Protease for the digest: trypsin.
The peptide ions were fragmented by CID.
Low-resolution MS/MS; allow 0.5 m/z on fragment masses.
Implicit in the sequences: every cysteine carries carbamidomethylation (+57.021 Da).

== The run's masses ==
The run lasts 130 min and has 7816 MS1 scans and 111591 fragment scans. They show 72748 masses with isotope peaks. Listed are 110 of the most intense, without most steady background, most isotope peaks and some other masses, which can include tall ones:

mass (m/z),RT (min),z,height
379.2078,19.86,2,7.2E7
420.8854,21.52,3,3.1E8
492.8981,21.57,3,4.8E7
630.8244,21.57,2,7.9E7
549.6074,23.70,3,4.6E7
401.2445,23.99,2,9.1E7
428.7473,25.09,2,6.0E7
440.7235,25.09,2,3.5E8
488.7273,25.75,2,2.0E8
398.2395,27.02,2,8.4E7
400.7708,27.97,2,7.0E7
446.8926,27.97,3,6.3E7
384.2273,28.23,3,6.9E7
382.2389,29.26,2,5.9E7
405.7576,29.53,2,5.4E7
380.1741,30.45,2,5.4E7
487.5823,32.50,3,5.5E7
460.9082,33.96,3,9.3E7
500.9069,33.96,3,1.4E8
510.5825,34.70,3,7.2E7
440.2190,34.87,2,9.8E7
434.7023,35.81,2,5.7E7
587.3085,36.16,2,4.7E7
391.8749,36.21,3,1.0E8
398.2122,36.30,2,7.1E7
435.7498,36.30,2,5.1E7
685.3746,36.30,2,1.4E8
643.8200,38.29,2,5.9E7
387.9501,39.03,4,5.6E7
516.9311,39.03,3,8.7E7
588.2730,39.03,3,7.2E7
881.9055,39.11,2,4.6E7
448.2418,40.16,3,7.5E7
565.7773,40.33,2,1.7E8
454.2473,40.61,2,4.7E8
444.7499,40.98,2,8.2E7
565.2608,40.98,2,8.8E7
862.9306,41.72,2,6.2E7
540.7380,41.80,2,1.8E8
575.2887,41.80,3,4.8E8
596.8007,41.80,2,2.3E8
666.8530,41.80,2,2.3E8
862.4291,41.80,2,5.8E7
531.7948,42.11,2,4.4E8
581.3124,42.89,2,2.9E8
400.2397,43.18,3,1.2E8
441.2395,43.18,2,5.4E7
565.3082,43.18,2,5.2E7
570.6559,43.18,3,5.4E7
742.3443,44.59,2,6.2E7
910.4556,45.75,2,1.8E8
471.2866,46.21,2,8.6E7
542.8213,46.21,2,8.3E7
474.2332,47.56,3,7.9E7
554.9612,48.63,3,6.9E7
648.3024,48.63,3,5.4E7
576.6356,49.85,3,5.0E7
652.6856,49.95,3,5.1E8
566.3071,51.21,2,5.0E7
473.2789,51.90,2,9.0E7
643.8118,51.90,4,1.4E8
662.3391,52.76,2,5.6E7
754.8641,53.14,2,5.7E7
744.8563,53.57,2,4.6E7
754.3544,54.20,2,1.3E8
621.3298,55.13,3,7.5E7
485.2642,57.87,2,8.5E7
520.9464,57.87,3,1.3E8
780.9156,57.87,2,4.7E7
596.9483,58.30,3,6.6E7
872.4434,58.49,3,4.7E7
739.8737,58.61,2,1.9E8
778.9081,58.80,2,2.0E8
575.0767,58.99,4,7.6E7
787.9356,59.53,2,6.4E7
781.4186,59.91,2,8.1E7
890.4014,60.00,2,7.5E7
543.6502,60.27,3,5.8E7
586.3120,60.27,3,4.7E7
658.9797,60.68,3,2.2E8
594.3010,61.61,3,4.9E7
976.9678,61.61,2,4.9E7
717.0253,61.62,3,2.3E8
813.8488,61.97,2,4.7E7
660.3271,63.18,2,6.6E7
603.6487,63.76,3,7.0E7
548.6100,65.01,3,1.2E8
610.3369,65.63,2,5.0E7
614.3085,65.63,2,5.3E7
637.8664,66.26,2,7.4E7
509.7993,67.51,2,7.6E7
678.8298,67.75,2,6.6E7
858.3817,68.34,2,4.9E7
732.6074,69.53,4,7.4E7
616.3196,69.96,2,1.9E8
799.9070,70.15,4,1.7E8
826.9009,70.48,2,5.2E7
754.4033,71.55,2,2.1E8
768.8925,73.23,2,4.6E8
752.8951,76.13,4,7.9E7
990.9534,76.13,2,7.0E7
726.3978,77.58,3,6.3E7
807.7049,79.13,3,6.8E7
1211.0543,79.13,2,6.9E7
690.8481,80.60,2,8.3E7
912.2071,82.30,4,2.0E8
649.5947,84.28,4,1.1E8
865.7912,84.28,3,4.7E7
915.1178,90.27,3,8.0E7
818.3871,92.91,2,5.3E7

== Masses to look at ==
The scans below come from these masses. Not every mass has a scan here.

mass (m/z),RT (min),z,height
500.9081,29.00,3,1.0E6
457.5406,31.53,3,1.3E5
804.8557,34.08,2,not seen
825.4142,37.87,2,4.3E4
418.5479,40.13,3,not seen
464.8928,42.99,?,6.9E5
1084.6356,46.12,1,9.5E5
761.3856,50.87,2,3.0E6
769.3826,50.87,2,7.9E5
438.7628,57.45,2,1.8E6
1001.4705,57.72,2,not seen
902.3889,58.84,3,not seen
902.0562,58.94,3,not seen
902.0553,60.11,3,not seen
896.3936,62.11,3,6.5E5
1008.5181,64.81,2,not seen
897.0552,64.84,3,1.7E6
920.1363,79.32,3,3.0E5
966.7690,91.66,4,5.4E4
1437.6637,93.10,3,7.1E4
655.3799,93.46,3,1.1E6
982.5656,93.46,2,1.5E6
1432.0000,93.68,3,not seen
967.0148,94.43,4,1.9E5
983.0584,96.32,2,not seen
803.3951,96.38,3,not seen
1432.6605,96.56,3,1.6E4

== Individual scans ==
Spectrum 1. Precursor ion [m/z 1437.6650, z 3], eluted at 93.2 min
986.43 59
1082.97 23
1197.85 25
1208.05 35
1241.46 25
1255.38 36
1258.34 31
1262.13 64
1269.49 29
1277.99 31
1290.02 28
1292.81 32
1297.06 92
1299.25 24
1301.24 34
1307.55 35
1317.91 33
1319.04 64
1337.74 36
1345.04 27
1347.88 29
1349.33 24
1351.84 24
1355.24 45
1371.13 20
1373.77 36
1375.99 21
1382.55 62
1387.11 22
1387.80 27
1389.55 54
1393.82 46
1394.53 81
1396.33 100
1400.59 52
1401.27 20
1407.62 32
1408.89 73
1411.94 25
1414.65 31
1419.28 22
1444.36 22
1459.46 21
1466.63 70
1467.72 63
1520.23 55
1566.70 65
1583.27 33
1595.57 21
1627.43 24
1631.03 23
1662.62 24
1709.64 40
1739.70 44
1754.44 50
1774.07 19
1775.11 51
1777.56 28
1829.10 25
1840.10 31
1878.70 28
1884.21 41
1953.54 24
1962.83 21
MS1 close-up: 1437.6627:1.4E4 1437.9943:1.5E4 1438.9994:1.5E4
Match: no peptide assigned

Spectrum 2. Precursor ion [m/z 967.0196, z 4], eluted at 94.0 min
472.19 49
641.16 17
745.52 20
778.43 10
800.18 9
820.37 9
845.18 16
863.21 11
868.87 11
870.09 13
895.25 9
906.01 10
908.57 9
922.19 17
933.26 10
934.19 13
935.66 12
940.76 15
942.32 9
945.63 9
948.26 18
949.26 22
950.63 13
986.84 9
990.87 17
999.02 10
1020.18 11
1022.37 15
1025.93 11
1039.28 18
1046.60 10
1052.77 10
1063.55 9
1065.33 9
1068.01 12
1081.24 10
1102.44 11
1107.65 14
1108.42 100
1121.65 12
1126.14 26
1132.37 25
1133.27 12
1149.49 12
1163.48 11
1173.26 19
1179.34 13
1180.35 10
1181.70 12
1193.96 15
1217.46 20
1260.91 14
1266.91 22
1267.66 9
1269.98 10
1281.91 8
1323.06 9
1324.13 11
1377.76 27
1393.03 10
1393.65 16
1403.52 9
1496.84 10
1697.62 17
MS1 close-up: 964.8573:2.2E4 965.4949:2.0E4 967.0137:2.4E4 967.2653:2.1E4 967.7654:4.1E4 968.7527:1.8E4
Match: TSAAPGGVPLQPQDLEFTKLPNGLVIASLENYAPLSR as its M+1 isotope
Confidence: 0.45
Alternatives: TSAAPGGVPLQPQDLEFTKLPN[Deamidated]GLVIASLENYAPLSR 0.10; something else 0.45
Annotated peaks under the best match: y4 = 472.19, b8 = 641.16, y7 = 820.37, y8 = 949.26, b20 2+ = 1025.93, y30 3+ = 1108.42, y10-NH3 = 1132.37, y10-NH3 13C = 1133.27, y10 = 1149.49, b26 2+ = 1323.06

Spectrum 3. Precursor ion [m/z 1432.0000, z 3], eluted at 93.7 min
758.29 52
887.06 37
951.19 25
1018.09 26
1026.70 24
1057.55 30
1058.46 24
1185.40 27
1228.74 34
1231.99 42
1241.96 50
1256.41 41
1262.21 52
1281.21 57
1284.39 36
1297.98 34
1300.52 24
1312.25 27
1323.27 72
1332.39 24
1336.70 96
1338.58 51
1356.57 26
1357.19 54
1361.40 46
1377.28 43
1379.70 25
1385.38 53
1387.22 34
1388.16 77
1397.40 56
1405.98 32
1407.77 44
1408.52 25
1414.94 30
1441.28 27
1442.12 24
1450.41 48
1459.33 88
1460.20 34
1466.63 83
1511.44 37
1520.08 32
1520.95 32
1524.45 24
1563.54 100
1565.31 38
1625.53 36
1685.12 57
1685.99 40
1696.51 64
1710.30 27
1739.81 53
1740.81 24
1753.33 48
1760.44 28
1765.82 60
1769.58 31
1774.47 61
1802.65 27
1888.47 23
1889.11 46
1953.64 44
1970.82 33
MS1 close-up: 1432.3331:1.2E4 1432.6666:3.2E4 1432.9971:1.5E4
Match: EMQENDASMQNVVFDYLHATAFQGTPLAQAVEGPSENVR
Confidence: 0.90
Alternatives: none found
Annotated peaks: y7 = 758.29, y10 = 1057.55, y10 13C = 1058.46, y11 = 1185.40, y12 = 1256.41, b12 = 1377.28, b25 2+ = 1414.94, y27 2+ = 1459.33, y14 = 1466.63, b27 2+ = 1520.08, y33 2+ = 1774.47, y35 2+ or b35 2+ = 1889.11, y36 2+ or b36 2+ = 1953.64, y19 = 1970.82

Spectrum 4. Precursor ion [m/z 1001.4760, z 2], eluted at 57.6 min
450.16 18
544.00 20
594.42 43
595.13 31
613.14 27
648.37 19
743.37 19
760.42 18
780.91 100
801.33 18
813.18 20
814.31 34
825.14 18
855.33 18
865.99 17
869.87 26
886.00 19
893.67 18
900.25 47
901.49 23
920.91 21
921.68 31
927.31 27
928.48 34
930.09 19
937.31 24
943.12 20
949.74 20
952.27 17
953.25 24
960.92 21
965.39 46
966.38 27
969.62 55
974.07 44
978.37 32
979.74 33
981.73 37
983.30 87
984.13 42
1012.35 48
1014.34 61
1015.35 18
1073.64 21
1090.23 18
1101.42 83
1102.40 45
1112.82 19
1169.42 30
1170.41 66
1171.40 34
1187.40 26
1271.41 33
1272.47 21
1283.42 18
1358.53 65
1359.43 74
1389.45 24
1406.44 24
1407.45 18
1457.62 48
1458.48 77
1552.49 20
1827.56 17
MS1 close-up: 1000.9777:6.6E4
Match: VCNAVVSGLSSGQEYQFR as its M+1 isotope
Confidence: 0.75
Alternatives: VCN[Deamidated]AVVSGLSSGQEYQFR 0.10; something else 0.15
Annotated peaks under the best match: y3 = 450.16, y4-H2O = 595.13, y4 = 613.14, y15 2+ = 814.31, b9 = 900.25, y7 = 927.31, y8 = 1014.34, y8 13C = 1015.35, y9 = 1101.42, y9 13C = 1102.40, y11 = 1271.41, y11 13C = 1272.47, y12 = 1358.53, y13 = 1457.62

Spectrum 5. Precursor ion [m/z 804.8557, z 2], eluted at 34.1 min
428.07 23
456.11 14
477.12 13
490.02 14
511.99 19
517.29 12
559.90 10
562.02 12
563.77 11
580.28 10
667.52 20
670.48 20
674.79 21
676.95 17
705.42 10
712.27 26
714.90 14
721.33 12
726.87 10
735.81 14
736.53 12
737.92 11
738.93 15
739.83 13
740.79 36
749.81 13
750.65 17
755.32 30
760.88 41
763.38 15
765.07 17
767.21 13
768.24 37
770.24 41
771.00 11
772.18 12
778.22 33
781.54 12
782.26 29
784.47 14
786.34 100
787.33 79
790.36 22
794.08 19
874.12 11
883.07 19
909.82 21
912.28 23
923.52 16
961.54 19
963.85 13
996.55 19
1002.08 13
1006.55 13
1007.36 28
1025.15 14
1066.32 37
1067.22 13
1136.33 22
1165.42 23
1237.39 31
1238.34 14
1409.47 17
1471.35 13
Match: AQN[Deamidated]EVGSDACVCAVK
Confidence: 0.30
Alternatives: something else 0.70
Annotated peaks: y4 = 477.12, y13 2+ = 705.42, y6 = 736.53, y7-NH3 = 790.36, y10 = 1066.32, y10 13C = 1067.22, y11 = 1165.42, y13 = 1409.47

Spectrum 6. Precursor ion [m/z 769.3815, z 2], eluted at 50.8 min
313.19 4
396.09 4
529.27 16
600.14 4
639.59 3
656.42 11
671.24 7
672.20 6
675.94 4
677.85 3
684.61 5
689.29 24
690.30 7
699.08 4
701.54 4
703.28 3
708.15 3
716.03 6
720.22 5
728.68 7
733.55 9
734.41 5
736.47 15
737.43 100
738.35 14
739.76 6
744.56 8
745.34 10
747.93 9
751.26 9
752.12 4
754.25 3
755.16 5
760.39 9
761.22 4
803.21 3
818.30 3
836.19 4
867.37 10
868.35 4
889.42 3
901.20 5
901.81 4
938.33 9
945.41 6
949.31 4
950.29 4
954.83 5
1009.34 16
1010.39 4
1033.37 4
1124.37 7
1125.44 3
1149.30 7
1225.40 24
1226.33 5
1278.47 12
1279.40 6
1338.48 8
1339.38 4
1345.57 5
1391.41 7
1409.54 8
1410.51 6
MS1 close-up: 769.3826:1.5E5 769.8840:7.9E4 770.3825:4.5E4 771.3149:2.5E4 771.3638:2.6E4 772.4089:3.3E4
Match: KAITDAAM[Oxidation]MAEELK
Confidence: 0.85
Alternatives: KAITDAAMM[Oxidation]AEELK 0.15
Same sequence; the site is what is uncertain.
Annotated peaks under the best match: b3 = 313.19, b4-H2O = 396.09, b5 = 529.27, b6 = 600.14, b7 = 671.24, y6-NH3 = 703.28, y6 = 720.22, prec-H2O 2+ = 760.39, b8 = 818.30, y7 = 867.37, y7 13C = 868.35, y8 = 938.33, b9 = 949.31, y9 = 1009.34, y9 13C = 1010.39, y10 = 1124.37, y10 13C = 1125.44, b11 = 1149.30, y11 = 1225.40, y11 13C = 1226.33, b12 = 1278.47, b12 13C = 1279.40, y12 = 1338.48, y12 13C = 1339.38, y13 = 1409.54, y13 13C = 1410.51

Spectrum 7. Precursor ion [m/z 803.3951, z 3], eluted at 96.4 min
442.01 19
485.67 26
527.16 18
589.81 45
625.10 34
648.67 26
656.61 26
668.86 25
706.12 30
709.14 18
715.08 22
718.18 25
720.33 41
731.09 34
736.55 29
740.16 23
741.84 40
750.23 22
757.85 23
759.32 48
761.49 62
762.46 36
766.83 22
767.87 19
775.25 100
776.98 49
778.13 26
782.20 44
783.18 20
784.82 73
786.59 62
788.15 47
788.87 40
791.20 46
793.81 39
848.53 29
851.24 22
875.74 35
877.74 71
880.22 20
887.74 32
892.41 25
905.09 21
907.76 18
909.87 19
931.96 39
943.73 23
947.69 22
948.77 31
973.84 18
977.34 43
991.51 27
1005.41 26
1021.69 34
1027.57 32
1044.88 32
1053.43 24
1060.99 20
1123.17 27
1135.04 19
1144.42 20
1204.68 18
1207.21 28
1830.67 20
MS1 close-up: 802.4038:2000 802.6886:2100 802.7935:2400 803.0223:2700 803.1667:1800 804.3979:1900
Match: YTPTQQ[Deamidated]GNMQVLVTYGGDPIPK
Confidence: 0.25
Alternatives: YTPTQ[Deamidated]QGNMQVLVTYGGDPIPK 0.15; YTPTQQGN[Deamidated]MQVLVTYGGDPIPK 0.10; something else 0.50
Same sequence; the site is what is uncertain.
Annotated peaks under the best match: b11 2+ = 625.10, b6 = 720.33, y14 2+ or b7-H2O = 759.32, b14 2+ = 782.20, b16 2+ = 892.41, y17 2+ = 909.87, y9 = 947.69, y18 2+ = 973.84, b9-NH3 = 1005.41, y21 2+ = 1123.17

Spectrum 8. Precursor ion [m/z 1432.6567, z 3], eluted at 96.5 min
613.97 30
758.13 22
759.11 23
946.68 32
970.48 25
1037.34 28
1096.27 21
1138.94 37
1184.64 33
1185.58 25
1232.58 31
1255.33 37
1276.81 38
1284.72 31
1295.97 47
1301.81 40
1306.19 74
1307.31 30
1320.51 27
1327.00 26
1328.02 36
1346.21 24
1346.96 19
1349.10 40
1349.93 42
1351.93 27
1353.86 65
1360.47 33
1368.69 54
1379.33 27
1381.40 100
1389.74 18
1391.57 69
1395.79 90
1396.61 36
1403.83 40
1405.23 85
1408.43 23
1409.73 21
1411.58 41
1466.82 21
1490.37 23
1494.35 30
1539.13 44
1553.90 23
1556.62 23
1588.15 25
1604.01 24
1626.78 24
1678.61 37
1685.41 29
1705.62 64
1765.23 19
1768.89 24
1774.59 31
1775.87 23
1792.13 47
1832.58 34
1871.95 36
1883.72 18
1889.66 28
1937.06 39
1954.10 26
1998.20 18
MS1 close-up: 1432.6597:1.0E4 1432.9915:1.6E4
Match: EMQEN[Deamidated]DASMQN[Deamidated]VVFDYLHATAFQGTPLAQAVEGPSENVR
Confidence: 0.15
Alternatives: EMQ[Deamidated]ENDASMQN[Deamidated]VVFDYLHATAFQGTPLAQAVEGPSENVR 0.10; EMQEN[Deamidated]DASMQ[Deamidated]NVVFDYLHATAFQGTPLAQAVEGPSENVR 0.10; EMQ[Deamidated]ENDASMQNVVFDYLHATAFQGTPLAQAVEGPSENVR as its M+1 isotope 0.05; something else 0.60
Annotated peaks under the best match: y7 = 758.13, b9 = 1037.34, y37 3+ = 1346.21, b12 = 1379.33, y38 3+ = 1389.74, y26 2+ = 1409.73, y14 = 1466.82, b28 2+ = 1556.62, b31 2+ = 1705.62, y34 2+ = 1832.58

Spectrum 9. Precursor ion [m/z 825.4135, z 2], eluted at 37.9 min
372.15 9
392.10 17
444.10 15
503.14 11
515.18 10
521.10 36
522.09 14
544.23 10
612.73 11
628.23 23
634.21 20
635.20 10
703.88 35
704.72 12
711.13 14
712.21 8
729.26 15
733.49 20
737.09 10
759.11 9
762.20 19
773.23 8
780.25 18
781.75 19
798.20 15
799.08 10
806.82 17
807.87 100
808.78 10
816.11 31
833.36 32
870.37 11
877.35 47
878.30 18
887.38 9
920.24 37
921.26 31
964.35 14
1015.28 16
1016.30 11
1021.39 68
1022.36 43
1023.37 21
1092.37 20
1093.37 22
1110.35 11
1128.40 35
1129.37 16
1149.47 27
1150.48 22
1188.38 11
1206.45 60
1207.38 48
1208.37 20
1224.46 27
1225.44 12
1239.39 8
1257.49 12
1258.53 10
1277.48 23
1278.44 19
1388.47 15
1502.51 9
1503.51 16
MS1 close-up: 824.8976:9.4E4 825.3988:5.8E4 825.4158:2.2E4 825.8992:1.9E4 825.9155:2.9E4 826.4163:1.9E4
Match: SPGPSPYSPPPAAPEAK
Confidence: 0.99
Alternatives: none found
Annotated peaks: y4 = 444.10, y5 = 515.18, y12 2+ = 612.73, y15 2+ = 733.49, b8 = 773.23, y8 = 780.25, y16 2+ = 781.75, prec-H2O 2+ = 816.11, b9 = 870.37, y9 = 877.35, y9 13C = 878.30, y10 = 964.35, b13-H2O = 1188.38, b13 = 1206.45, b13 13C = 1207.38, y12 = 1224.46, y12 13C = 1225.44, b16 = 1503.51

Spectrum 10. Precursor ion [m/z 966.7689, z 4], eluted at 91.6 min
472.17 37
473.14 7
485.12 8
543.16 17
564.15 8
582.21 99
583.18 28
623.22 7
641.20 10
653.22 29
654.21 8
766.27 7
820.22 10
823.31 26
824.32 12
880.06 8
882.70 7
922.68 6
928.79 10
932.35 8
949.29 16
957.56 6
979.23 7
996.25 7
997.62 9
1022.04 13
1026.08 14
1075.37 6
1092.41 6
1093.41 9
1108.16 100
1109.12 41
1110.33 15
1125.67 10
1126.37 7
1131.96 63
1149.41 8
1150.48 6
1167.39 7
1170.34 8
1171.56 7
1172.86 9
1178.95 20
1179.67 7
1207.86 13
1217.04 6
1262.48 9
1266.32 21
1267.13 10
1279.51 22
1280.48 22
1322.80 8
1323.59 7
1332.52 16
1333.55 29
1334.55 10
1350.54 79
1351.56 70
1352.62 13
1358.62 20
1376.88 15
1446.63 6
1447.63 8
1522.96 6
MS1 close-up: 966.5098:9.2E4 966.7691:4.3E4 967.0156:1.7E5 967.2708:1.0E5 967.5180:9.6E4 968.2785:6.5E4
Match: TSAAPGGVPLQPQDLEFTKLPNGLVIASLENYAPLSR
Confidence: 0.90
Alternatives: none found
Annotated peaks: y4 = 472.17, y4 13C = 473.14, b6 = 485.12, y5 = 543.16, b8-H2O = 623.22, b8 = 641.20, y7 = 820.22, a10 = 823.31, y8-NH3 = 932.35, y8 = 949.29, b11 = 979.23, b20 2+ = 1026.08, y29 3+ = 1075.37, y30 3+ = 1108.16, b22 2+ = 1131.96, y10 = 1149.41, y10 13C = 1150.48, b25 2+ = 1266.32, b26 2+ = 1322.80, y12 = 1333.55, y12 13C = 1334.55, b27 2+ = 1358.62, b30 2+ = 1522.96

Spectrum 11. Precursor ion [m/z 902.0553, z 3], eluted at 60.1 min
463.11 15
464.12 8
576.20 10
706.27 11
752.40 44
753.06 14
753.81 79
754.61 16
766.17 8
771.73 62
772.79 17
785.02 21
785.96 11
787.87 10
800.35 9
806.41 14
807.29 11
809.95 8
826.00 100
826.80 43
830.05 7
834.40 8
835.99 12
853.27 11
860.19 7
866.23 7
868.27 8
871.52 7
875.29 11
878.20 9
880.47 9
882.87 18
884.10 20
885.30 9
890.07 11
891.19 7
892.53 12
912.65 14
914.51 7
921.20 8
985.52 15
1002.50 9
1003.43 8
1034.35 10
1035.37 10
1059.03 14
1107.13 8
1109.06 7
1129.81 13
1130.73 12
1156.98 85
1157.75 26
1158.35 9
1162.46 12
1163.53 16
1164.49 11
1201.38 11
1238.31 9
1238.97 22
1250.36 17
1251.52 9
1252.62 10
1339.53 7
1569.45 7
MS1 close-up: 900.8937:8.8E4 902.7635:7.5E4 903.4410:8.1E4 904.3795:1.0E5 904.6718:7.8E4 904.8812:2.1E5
Match: VEYPVM[Oxidation]YSTDPEN[Deamidated]GHMFNCIQR
Confidence: 0.50
Alternatives: VEYPVM[Oxidation]YSTDPENGHMFN[Deamidated]CIQR 0.35; something else 0.15
Same sequence; the site is what is uncertain.
Annotated peaks under the best match: y4 = 576.20, y12 2+ = 752.40, b13 2+ or y19 3+ = 771.73, b14 2+ = 800.35, y13 2+ = 809.95, y20 3+ = 826.00, b7-H2O = 880.47, b8 or y16 2+ = 985.52, y17 2+ = 1059.03, y19 2+ = 1156.98, y9 = 1162.46, b10 or b20 2+ = 1201.38, y20 2+ = 1238.97

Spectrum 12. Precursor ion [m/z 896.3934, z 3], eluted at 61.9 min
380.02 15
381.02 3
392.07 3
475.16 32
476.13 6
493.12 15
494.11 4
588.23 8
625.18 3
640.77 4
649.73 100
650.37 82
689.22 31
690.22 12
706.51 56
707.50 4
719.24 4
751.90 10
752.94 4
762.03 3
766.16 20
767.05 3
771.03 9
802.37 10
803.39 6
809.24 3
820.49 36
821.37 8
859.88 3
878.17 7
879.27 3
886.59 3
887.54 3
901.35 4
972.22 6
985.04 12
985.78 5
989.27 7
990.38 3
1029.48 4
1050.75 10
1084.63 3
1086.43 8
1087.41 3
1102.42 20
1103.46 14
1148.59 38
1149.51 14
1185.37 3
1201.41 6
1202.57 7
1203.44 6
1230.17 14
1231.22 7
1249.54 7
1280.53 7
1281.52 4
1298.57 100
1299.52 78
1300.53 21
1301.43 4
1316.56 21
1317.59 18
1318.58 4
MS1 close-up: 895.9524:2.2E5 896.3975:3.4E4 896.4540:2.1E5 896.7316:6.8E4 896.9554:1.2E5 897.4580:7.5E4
Match: VEYPVMYSTDPENGHMFNCIQR
Confidence: 0.90
Alternatives: none found
Annotated peaks: b3 = 392.07, b5 = 588.23, b12 2+ = 706.51, b6 = 719.24, y12 2+ = 751.90, y19 3+ = 766.16, y20 3+ = 820.49, y14 2+ = 859.88, y16 2+ = 985.04, y17 2+ = 1050.75, y19 2+ = 1148.59, b10 = 1185.37, y20 2+ = 1230.17

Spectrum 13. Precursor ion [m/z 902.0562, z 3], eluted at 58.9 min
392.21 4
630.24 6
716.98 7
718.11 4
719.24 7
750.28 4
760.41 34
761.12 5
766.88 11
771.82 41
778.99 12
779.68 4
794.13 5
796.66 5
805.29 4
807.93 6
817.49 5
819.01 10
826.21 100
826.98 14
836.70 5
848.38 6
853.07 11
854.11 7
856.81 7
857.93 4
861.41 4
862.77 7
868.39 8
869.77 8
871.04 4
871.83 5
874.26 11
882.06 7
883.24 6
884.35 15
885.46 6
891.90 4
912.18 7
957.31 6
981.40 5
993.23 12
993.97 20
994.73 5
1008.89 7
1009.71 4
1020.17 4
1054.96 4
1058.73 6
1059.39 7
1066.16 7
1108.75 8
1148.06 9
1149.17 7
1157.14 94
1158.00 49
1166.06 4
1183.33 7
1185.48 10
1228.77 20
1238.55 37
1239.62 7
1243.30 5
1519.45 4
Compared with scan 12, this peptide measures about 16.99 Da heavier. Shared peaks include that scan's b3, b6 and b10. Moved by the same mass, divided by the ion's charge: scan 12's y12 2+ to 760.41, y14 2+ to 868.39, y16 2+ to 993.23, y19 2+ to 1157.14, y19 3+ to 771.82.
Match: VEYPVMYSTDPEN[Deamidated]GHM[Oxidation]FNCIQR
Confidence: 0.60
Alternatives: VEYPVMYSTDPENGHM[Oxidation]FN[Deamidated]CIQR 0.20; VEYPVMYSTDPENGHM[Oxidation]FNCIQ[Deamidated]R 0.05; something else 0.15
Same sequence; the site is what is uncertain.
Annotated peaks under the best match: b3 = 392.21, b6 = 719.24, y12 2+ = 760.41, y19 3+ = 771.82, y20 3+ = 826.21, y14 2+ = 868.39, y16 2+ = 993.23, y18 2+ = 1108.75, y19-H2O 2+ = 1148.06, y19 2+ = 1157.14, b10 = 1185.48, y20 2+ = 1238.55

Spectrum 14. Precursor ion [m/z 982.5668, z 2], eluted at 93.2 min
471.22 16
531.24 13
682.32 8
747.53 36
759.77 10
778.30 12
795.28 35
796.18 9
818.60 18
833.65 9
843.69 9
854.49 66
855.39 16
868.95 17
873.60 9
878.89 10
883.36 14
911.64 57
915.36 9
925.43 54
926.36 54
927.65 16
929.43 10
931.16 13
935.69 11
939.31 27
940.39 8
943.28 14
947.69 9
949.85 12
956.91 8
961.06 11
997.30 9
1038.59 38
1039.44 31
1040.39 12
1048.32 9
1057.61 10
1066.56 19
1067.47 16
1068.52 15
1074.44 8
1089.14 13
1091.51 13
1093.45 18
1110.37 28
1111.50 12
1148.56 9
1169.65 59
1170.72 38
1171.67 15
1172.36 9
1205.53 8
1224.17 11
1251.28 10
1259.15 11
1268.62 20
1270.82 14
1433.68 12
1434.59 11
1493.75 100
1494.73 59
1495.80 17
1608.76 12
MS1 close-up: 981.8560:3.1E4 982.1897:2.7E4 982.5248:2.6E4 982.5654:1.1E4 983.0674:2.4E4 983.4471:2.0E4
Match: INQDPQVMLAPLISIALK
Confidence: 0.99
Alternatives: none found
Annotated peaks: b4 = 471.22, y5 = 531.24, y14 2+ = 747.53, b7-NH3 = 778.30, b7 = 795.28, b7 13C = 796.18, y8 = 854.49, y8 13C = 855.39, y16 2+ = 868.95, y9 = 925.43, y10 = 1038.59, b10-NH3 = 1093.45, b10 = 1110.37, b10 13C = 1111.50, y11 = 1169.65, y11 13C = 1170.72, y12 = 1268.62, b13 = 1433.68, b13 13C = 1434.59, y14 = 1493.75, y14 13C = 1494.73, y15 = 1608.76

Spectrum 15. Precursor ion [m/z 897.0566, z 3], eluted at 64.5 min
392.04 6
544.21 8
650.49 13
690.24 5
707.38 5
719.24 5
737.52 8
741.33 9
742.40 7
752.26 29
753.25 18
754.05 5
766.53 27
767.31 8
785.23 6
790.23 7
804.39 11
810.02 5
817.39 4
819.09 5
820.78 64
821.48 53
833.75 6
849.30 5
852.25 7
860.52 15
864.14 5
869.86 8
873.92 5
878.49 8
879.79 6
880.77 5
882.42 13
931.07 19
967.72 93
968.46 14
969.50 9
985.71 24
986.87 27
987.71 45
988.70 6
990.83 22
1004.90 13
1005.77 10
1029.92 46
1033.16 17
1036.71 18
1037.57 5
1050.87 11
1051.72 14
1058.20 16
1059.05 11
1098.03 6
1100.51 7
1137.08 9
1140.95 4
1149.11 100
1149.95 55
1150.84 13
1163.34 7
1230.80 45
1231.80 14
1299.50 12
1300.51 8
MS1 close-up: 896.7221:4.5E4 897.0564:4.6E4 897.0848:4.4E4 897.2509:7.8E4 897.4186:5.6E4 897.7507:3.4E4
Match: VEYPVMYSTDPEN[Deamidated]GHMFNCIQR as its M+1 isotope
Confidence: 0.90
Alternatives: none found
Annotated peaks: b3 = 392.04, y5 = 690.24, b6 = 719.24, y12 2+ = 752.26, y19 3+ = 766.53, y13 2+ = 810.02, y20 3+ = 820.78, y14 2+ = 860.52, b7 = 882.42, y7 = 968.46, y16 2+ = 985.71, b17-H2O 2+ = 990.83, y17 2+ = 1050.87, y18 2+ = 1100.51, b19 2+ = 1137.08, y19 2+ = 1149.11, y20 2+ = 1230.80

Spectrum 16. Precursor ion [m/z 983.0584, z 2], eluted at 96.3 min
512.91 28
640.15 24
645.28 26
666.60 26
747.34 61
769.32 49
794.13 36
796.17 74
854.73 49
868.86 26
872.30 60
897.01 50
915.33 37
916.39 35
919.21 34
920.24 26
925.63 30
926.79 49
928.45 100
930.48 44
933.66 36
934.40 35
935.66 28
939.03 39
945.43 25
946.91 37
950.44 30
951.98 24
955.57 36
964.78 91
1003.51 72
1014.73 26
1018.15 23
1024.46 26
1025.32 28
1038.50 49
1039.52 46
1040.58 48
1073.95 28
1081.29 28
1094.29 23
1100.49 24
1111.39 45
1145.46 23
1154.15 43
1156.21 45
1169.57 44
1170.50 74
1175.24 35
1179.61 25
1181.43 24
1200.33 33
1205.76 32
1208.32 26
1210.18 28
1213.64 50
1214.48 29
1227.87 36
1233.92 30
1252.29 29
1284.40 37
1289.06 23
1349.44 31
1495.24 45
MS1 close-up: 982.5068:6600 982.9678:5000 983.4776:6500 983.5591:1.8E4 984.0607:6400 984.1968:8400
Against scan 14, this peptide measures about 0.98 Da heavier. Recurring here: that scan's y9, y10, y11, y14 2+ and y16 2+.
Match: IN[Deamidated]QDPQVMLAPLISIALK
Confidence: 0.50
Alternatives: INQ[Deamidated]DPQVMLAPLISIALK 0.05; INQDPQ[Deamidated]VMLAPLISIALK 0.05; something else 0.40
Same sequence; the site is what is uncertain.
Annotated peaks under the best match: y14 2+ = 747.34, b7 = 796.17, y16 2+ = 868.86, y9 = 925.63, y10 = 1038.50, b10-NH3 = 1094.29, b10 = 1111.39, y11 = 1169.57, b11 = 1208.32

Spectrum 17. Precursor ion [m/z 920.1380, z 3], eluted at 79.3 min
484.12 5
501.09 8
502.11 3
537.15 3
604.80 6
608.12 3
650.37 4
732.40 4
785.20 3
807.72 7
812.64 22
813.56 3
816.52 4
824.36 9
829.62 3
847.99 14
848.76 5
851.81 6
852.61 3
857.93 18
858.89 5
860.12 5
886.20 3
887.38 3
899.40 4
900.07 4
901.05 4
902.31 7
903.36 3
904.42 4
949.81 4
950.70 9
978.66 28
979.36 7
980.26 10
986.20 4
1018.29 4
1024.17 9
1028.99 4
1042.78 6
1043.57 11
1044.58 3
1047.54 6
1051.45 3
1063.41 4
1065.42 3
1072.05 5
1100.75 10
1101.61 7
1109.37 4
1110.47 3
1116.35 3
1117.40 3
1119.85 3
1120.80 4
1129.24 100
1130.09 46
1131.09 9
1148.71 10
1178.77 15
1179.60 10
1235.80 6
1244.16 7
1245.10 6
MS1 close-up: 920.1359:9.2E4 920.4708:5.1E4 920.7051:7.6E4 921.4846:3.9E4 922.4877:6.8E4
Match: DATNVGDEGGFAPNILENKEALELLK as its M+1 isotope
Confidence: 0.90
Alternatives: none found
Annotated peaks: b5 = 501.09, b5 13C = 502.11, y14 2+ = 812.64, y23 3+ = 824.36, y15 2+ = 847.99, y24 3+ = 857.93, y18 2+ = 978.66, b11 = 1063.41, b21 2+ = 1072.05, y20 2+ = 1100.75, y21 2+ = 1129.24, y22 2+ = 1178.77, y23 2+ = 1235.80

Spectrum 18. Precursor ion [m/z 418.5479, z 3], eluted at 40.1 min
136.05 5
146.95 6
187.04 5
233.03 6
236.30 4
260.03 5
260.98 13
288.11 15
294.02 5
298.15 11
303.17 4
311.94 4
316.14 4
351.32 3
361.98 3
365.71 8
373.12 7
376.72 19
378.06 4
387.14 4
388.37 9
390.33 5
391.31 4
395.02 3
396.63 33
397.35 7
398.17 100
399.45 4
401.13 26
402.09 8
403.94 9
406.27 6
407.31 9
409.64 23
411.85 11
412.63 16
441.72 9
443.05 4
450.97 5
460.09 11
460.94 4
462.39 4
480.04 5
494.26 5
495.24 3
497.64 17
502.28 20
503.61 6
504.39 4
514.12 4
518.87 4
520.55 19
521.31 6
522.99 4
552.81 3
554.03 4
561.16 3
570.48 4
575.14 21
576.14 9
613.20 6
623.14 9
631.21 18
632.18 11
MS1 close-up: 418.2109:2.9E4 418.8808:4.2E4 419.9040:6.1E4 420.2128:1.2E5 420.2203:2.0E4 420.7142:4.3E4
Match: KDESYEELLK
Confidence: 0.98
Alternatives: none found
Annotated peaks: imm. Y = 136.05, y1 = 146.95, y2 = 260.03, b6 2+ = 376.72, y6 2+ = 398.17, prec-H2O 3+ = 412.63, b4 = 460.09, b4 13C = 460.94, b8 2+ = 497.64, y4 = 502.28, b5 = 623.14, y5 = 631.21

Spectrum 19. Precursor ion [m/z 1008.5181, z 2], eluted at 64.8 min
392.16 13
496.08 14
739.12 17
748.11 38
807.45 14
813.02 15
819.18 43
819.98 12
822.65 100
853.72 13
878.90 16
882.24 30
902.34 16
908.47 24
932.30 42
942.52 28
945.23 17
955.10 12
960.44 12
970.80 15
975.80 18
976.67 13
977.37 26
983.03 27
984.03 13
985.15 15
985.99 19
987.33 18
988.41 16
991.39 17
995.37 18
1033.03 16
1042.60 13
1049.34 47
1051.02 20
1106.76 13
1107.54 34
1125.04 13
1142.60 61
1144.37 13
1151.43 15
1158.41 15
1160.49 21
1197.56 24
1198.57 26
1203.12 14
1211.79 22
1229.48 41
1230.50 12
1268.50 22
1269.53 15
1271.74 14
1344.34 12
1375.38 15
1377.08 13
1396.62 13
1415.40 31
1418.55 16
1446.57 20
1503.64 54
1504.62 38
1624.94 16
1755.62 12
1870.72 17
Match: VTALQGGCSPLLAQDIMNK
Confidence: 0.99
Alternatives: none found
Annotated peaks: y3 = 392.16, b5-NH3 = 496.08, y6 = 748.11, y7 = 819.18, y7 13C = 819.98, y17 2+ = 908.47, y8 = 932.30, y10 = 1142.60, b12 = 1197.56, y11 = 1229.48, y11 13C = 1230.50, b13 = 1268.50, b13 13C = 1269.53, b14 = 1396.62, y13 = 1446.57, y14 = 1503.64, y14 13C = 1504.62, b17 = 1755.62

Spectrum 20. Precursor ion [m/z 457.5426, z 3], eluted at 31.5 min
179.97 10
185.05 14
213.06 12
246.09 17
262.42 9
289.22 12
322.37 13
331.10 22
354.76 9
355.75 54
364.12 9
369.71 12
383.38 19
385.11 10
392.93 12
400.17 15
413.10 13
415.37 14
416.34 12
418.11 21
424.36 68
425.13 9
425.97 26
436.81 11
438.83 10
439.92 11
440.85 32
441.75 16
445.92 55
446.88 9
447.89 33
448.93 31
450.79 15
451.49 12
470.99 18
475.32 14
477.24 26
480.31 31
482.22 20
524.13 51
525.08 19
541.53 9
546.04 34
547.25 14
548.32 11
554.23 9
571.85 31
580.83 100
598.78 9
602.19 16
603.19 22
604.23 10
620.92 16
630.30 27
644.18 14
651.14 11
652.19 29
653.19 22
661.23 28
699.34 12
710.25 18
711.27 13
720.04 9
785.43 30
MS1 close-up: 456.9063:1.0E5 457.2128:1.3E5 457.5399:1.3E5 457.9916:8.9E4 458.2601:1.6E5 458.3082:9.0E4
Match: HGESLWNQ[Deamidated]ENR
Confidence: 0.50
Alternatives: HGESLWN[Deamidated]QENR 0.50
Same sequence; the site is what is uncertain.
Annotated peaks under the best match: y2 = 289.22, y5 2+ = 331.10, b6 2+ = 355.75, y3-H2O = 400.17, y3 = 418.11, y6 2+ = 424.36, b8 2+ = 477.24, b5 or y8 2+ = 524.13, b10 2+ = 598.78, y5 = 661.23, b6 = 710.25

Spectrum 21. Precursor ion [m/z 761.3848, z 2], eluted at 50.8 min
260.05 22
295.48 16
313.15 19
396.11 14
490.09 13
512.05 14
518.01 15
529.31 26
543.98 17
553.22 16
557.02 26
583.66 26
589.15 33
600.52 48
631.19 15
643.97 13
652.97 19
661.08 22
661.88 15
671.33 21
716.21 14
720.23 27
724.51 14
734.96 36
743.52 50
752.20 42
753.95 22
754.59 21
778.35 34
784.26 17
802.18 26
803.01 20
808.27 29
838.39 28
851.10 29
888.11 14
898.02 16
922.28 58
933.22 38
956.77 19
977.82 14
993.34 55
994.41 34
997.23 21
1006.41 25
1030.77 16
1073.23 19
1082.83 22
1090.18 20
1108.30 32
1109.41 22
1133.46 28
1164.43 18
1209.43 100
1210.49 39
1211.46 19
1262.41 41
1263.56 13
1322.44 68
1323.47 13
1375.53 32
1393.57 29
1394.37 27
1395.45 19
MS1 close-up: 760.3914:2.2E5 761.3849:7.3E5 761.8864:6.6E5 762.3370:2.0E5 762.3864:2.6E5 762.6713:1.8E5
Against scan 6, the neutral mass is about 15.99 Da lighter. The peaks in common include that scan's b3, b5, b7 and y6. Shifted by that mass: scan 6's b8 to 802.18, b9 to 933.22, b11 to 1133.46, b12 to 1262.41, y8 to 922.28.
Match: KAITDAAMMAEELK
Confidence: 0.99
Alternatives: none found
Annotated peaks: y2 = 260.05, b3 = 313.15, b4-H2O = 396.11, b5-NH3 = 512.05, y4 = 518.01, b5 = 529.31, y5 = 589.15, b7 = 671.33, y6 = 720.23, prec-H2O 2+ = 752.20, b8-H2O = 784.26, b8 = 802.18, y8 = 922.28, b9 = 933.22, y9 = 993.34, y9 13C = 994.41, y10 = 1108.30, y10 13C = 1109.41, b11 = 1133.46, y11 = 1209.43, y11 13C = 1210.49, b12 = 1262.41, b12 13C = 1263.56, y12 = 1322.44, y12 13C = 1323.47, b13 = 1375.53, y13 = 1393.57

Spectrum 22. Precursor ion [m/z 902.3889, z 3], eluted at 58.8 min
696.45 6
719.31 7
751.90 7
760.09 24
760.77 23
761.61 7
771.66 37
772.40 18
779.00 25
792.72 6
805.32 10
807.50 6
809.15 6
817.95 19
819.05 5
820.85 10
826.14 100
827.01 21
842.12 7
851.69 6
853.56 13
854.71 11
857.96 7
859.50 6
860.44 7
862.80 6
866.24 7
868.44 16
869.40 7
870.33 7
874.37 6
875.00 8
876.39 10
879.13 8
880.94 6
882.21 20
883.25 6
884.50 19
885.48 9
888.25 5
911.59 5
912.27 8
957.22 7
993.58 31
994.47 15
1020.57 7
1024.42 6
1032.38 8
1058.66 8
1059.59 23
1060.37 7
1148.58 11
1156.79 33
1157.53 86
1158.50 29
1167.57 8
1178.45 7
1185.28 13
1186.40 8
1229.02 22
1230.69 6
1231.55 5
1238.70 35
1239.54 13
Match: VEYPVMYSTDPEN[Deamidated]GHM[Oxidation]FNCIQR as its M+1 isotope
Confidence: 0.65
Alternatives: something else 0.35
Annotated peaks: b6 = 719.31, y12 2+ = 760.77, y19 3+ = 771.66, y13 2+ = 817.95, y20 3+ = 826.14, y14 2+ = 868.44, b7 = 882.21, b7 13C = 883.25, y16 2+ = 993.58, y19 2+ = 1156.79, y9 = 1178.45, y20 2+ = 1238.70

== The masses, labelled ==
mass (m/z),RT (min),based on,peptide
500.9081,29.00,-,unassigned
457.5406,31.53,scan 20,HGESLWNQ[Deamidated]ENR (site uncertain)
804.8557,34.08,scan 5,AQN[Deamidated]EVGSDACVCAVK (only a guess)
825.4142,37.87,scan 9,SPGPSPYSPPPAAPEAK
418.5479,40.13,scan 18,KDESYEELLK
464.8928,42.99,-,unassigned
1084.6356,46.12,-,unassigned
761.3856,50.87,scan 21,KAITDAAMMAEELK
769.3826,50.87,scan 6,KAITDAAM[Oxidation]MAEELK (site uncertain)
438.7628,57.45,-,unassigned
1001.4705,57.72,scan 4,VCNAVVSGLSSGQEYQFR as its M+1 isotope (modification uncertain)
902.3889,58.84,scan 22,VEYPVMYSTDPEN[Deamidated]GHM[Oxidation]FNCIQR as its M+1 isotope (uncertain)
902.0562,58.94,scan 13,VEYPVMYSTDPEN[Deamidated]GHM[Oxidation]FNCIQR (site uncertain)
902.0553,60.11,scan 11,VEYPVM[Oxidation]YSTDPEN[Deamidated]GHMFNCIQR (site uncertain)
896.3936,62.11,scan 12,VEYPVMYSTDPENGHMFNCIQR
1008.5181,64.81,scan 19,VTALQGGCSPLLAQDIMNK
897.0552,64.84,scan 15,VEYPVMYSTDPEN[Deamidated]GHMFNCIQR as its M+1 isotope
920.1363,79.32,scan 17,DATNVGDEGGFAPNILENKEALELLK as its M+1 isotope
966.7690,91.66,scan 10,TSAAPGGVPLQPQDLEFTKLPNGLVIASLENYAPLSR
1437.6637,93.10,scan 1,unassigned
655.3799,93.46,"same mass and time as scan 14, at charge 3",INQDPQVMLAPLISIALK
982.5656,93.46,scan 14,INQDPQVMLAPLISIALK
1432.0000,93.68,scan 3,EMQENDASMQNVVFDYLHATAFQGTPLAQAVEGPSENVR
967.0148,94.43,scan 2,TSAAPGGVPLQPQDLEFTKLPNGLVIASLENYAPLSR as its M+1 isotope (only a guess)
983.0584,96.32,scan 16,IN[Deamidated]QDPQVMLAPLISIALK (uncertain)
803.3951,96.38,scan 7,YTPTQQ[Deamidated]GNMQVLVTYGGDPIPK (only a guess)
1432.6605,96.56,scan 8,EMQEN[Deamidated]DASMQN[Deamidated]VVFDYLHATAFQGTPLAQAVEGPSENVR (only a guess)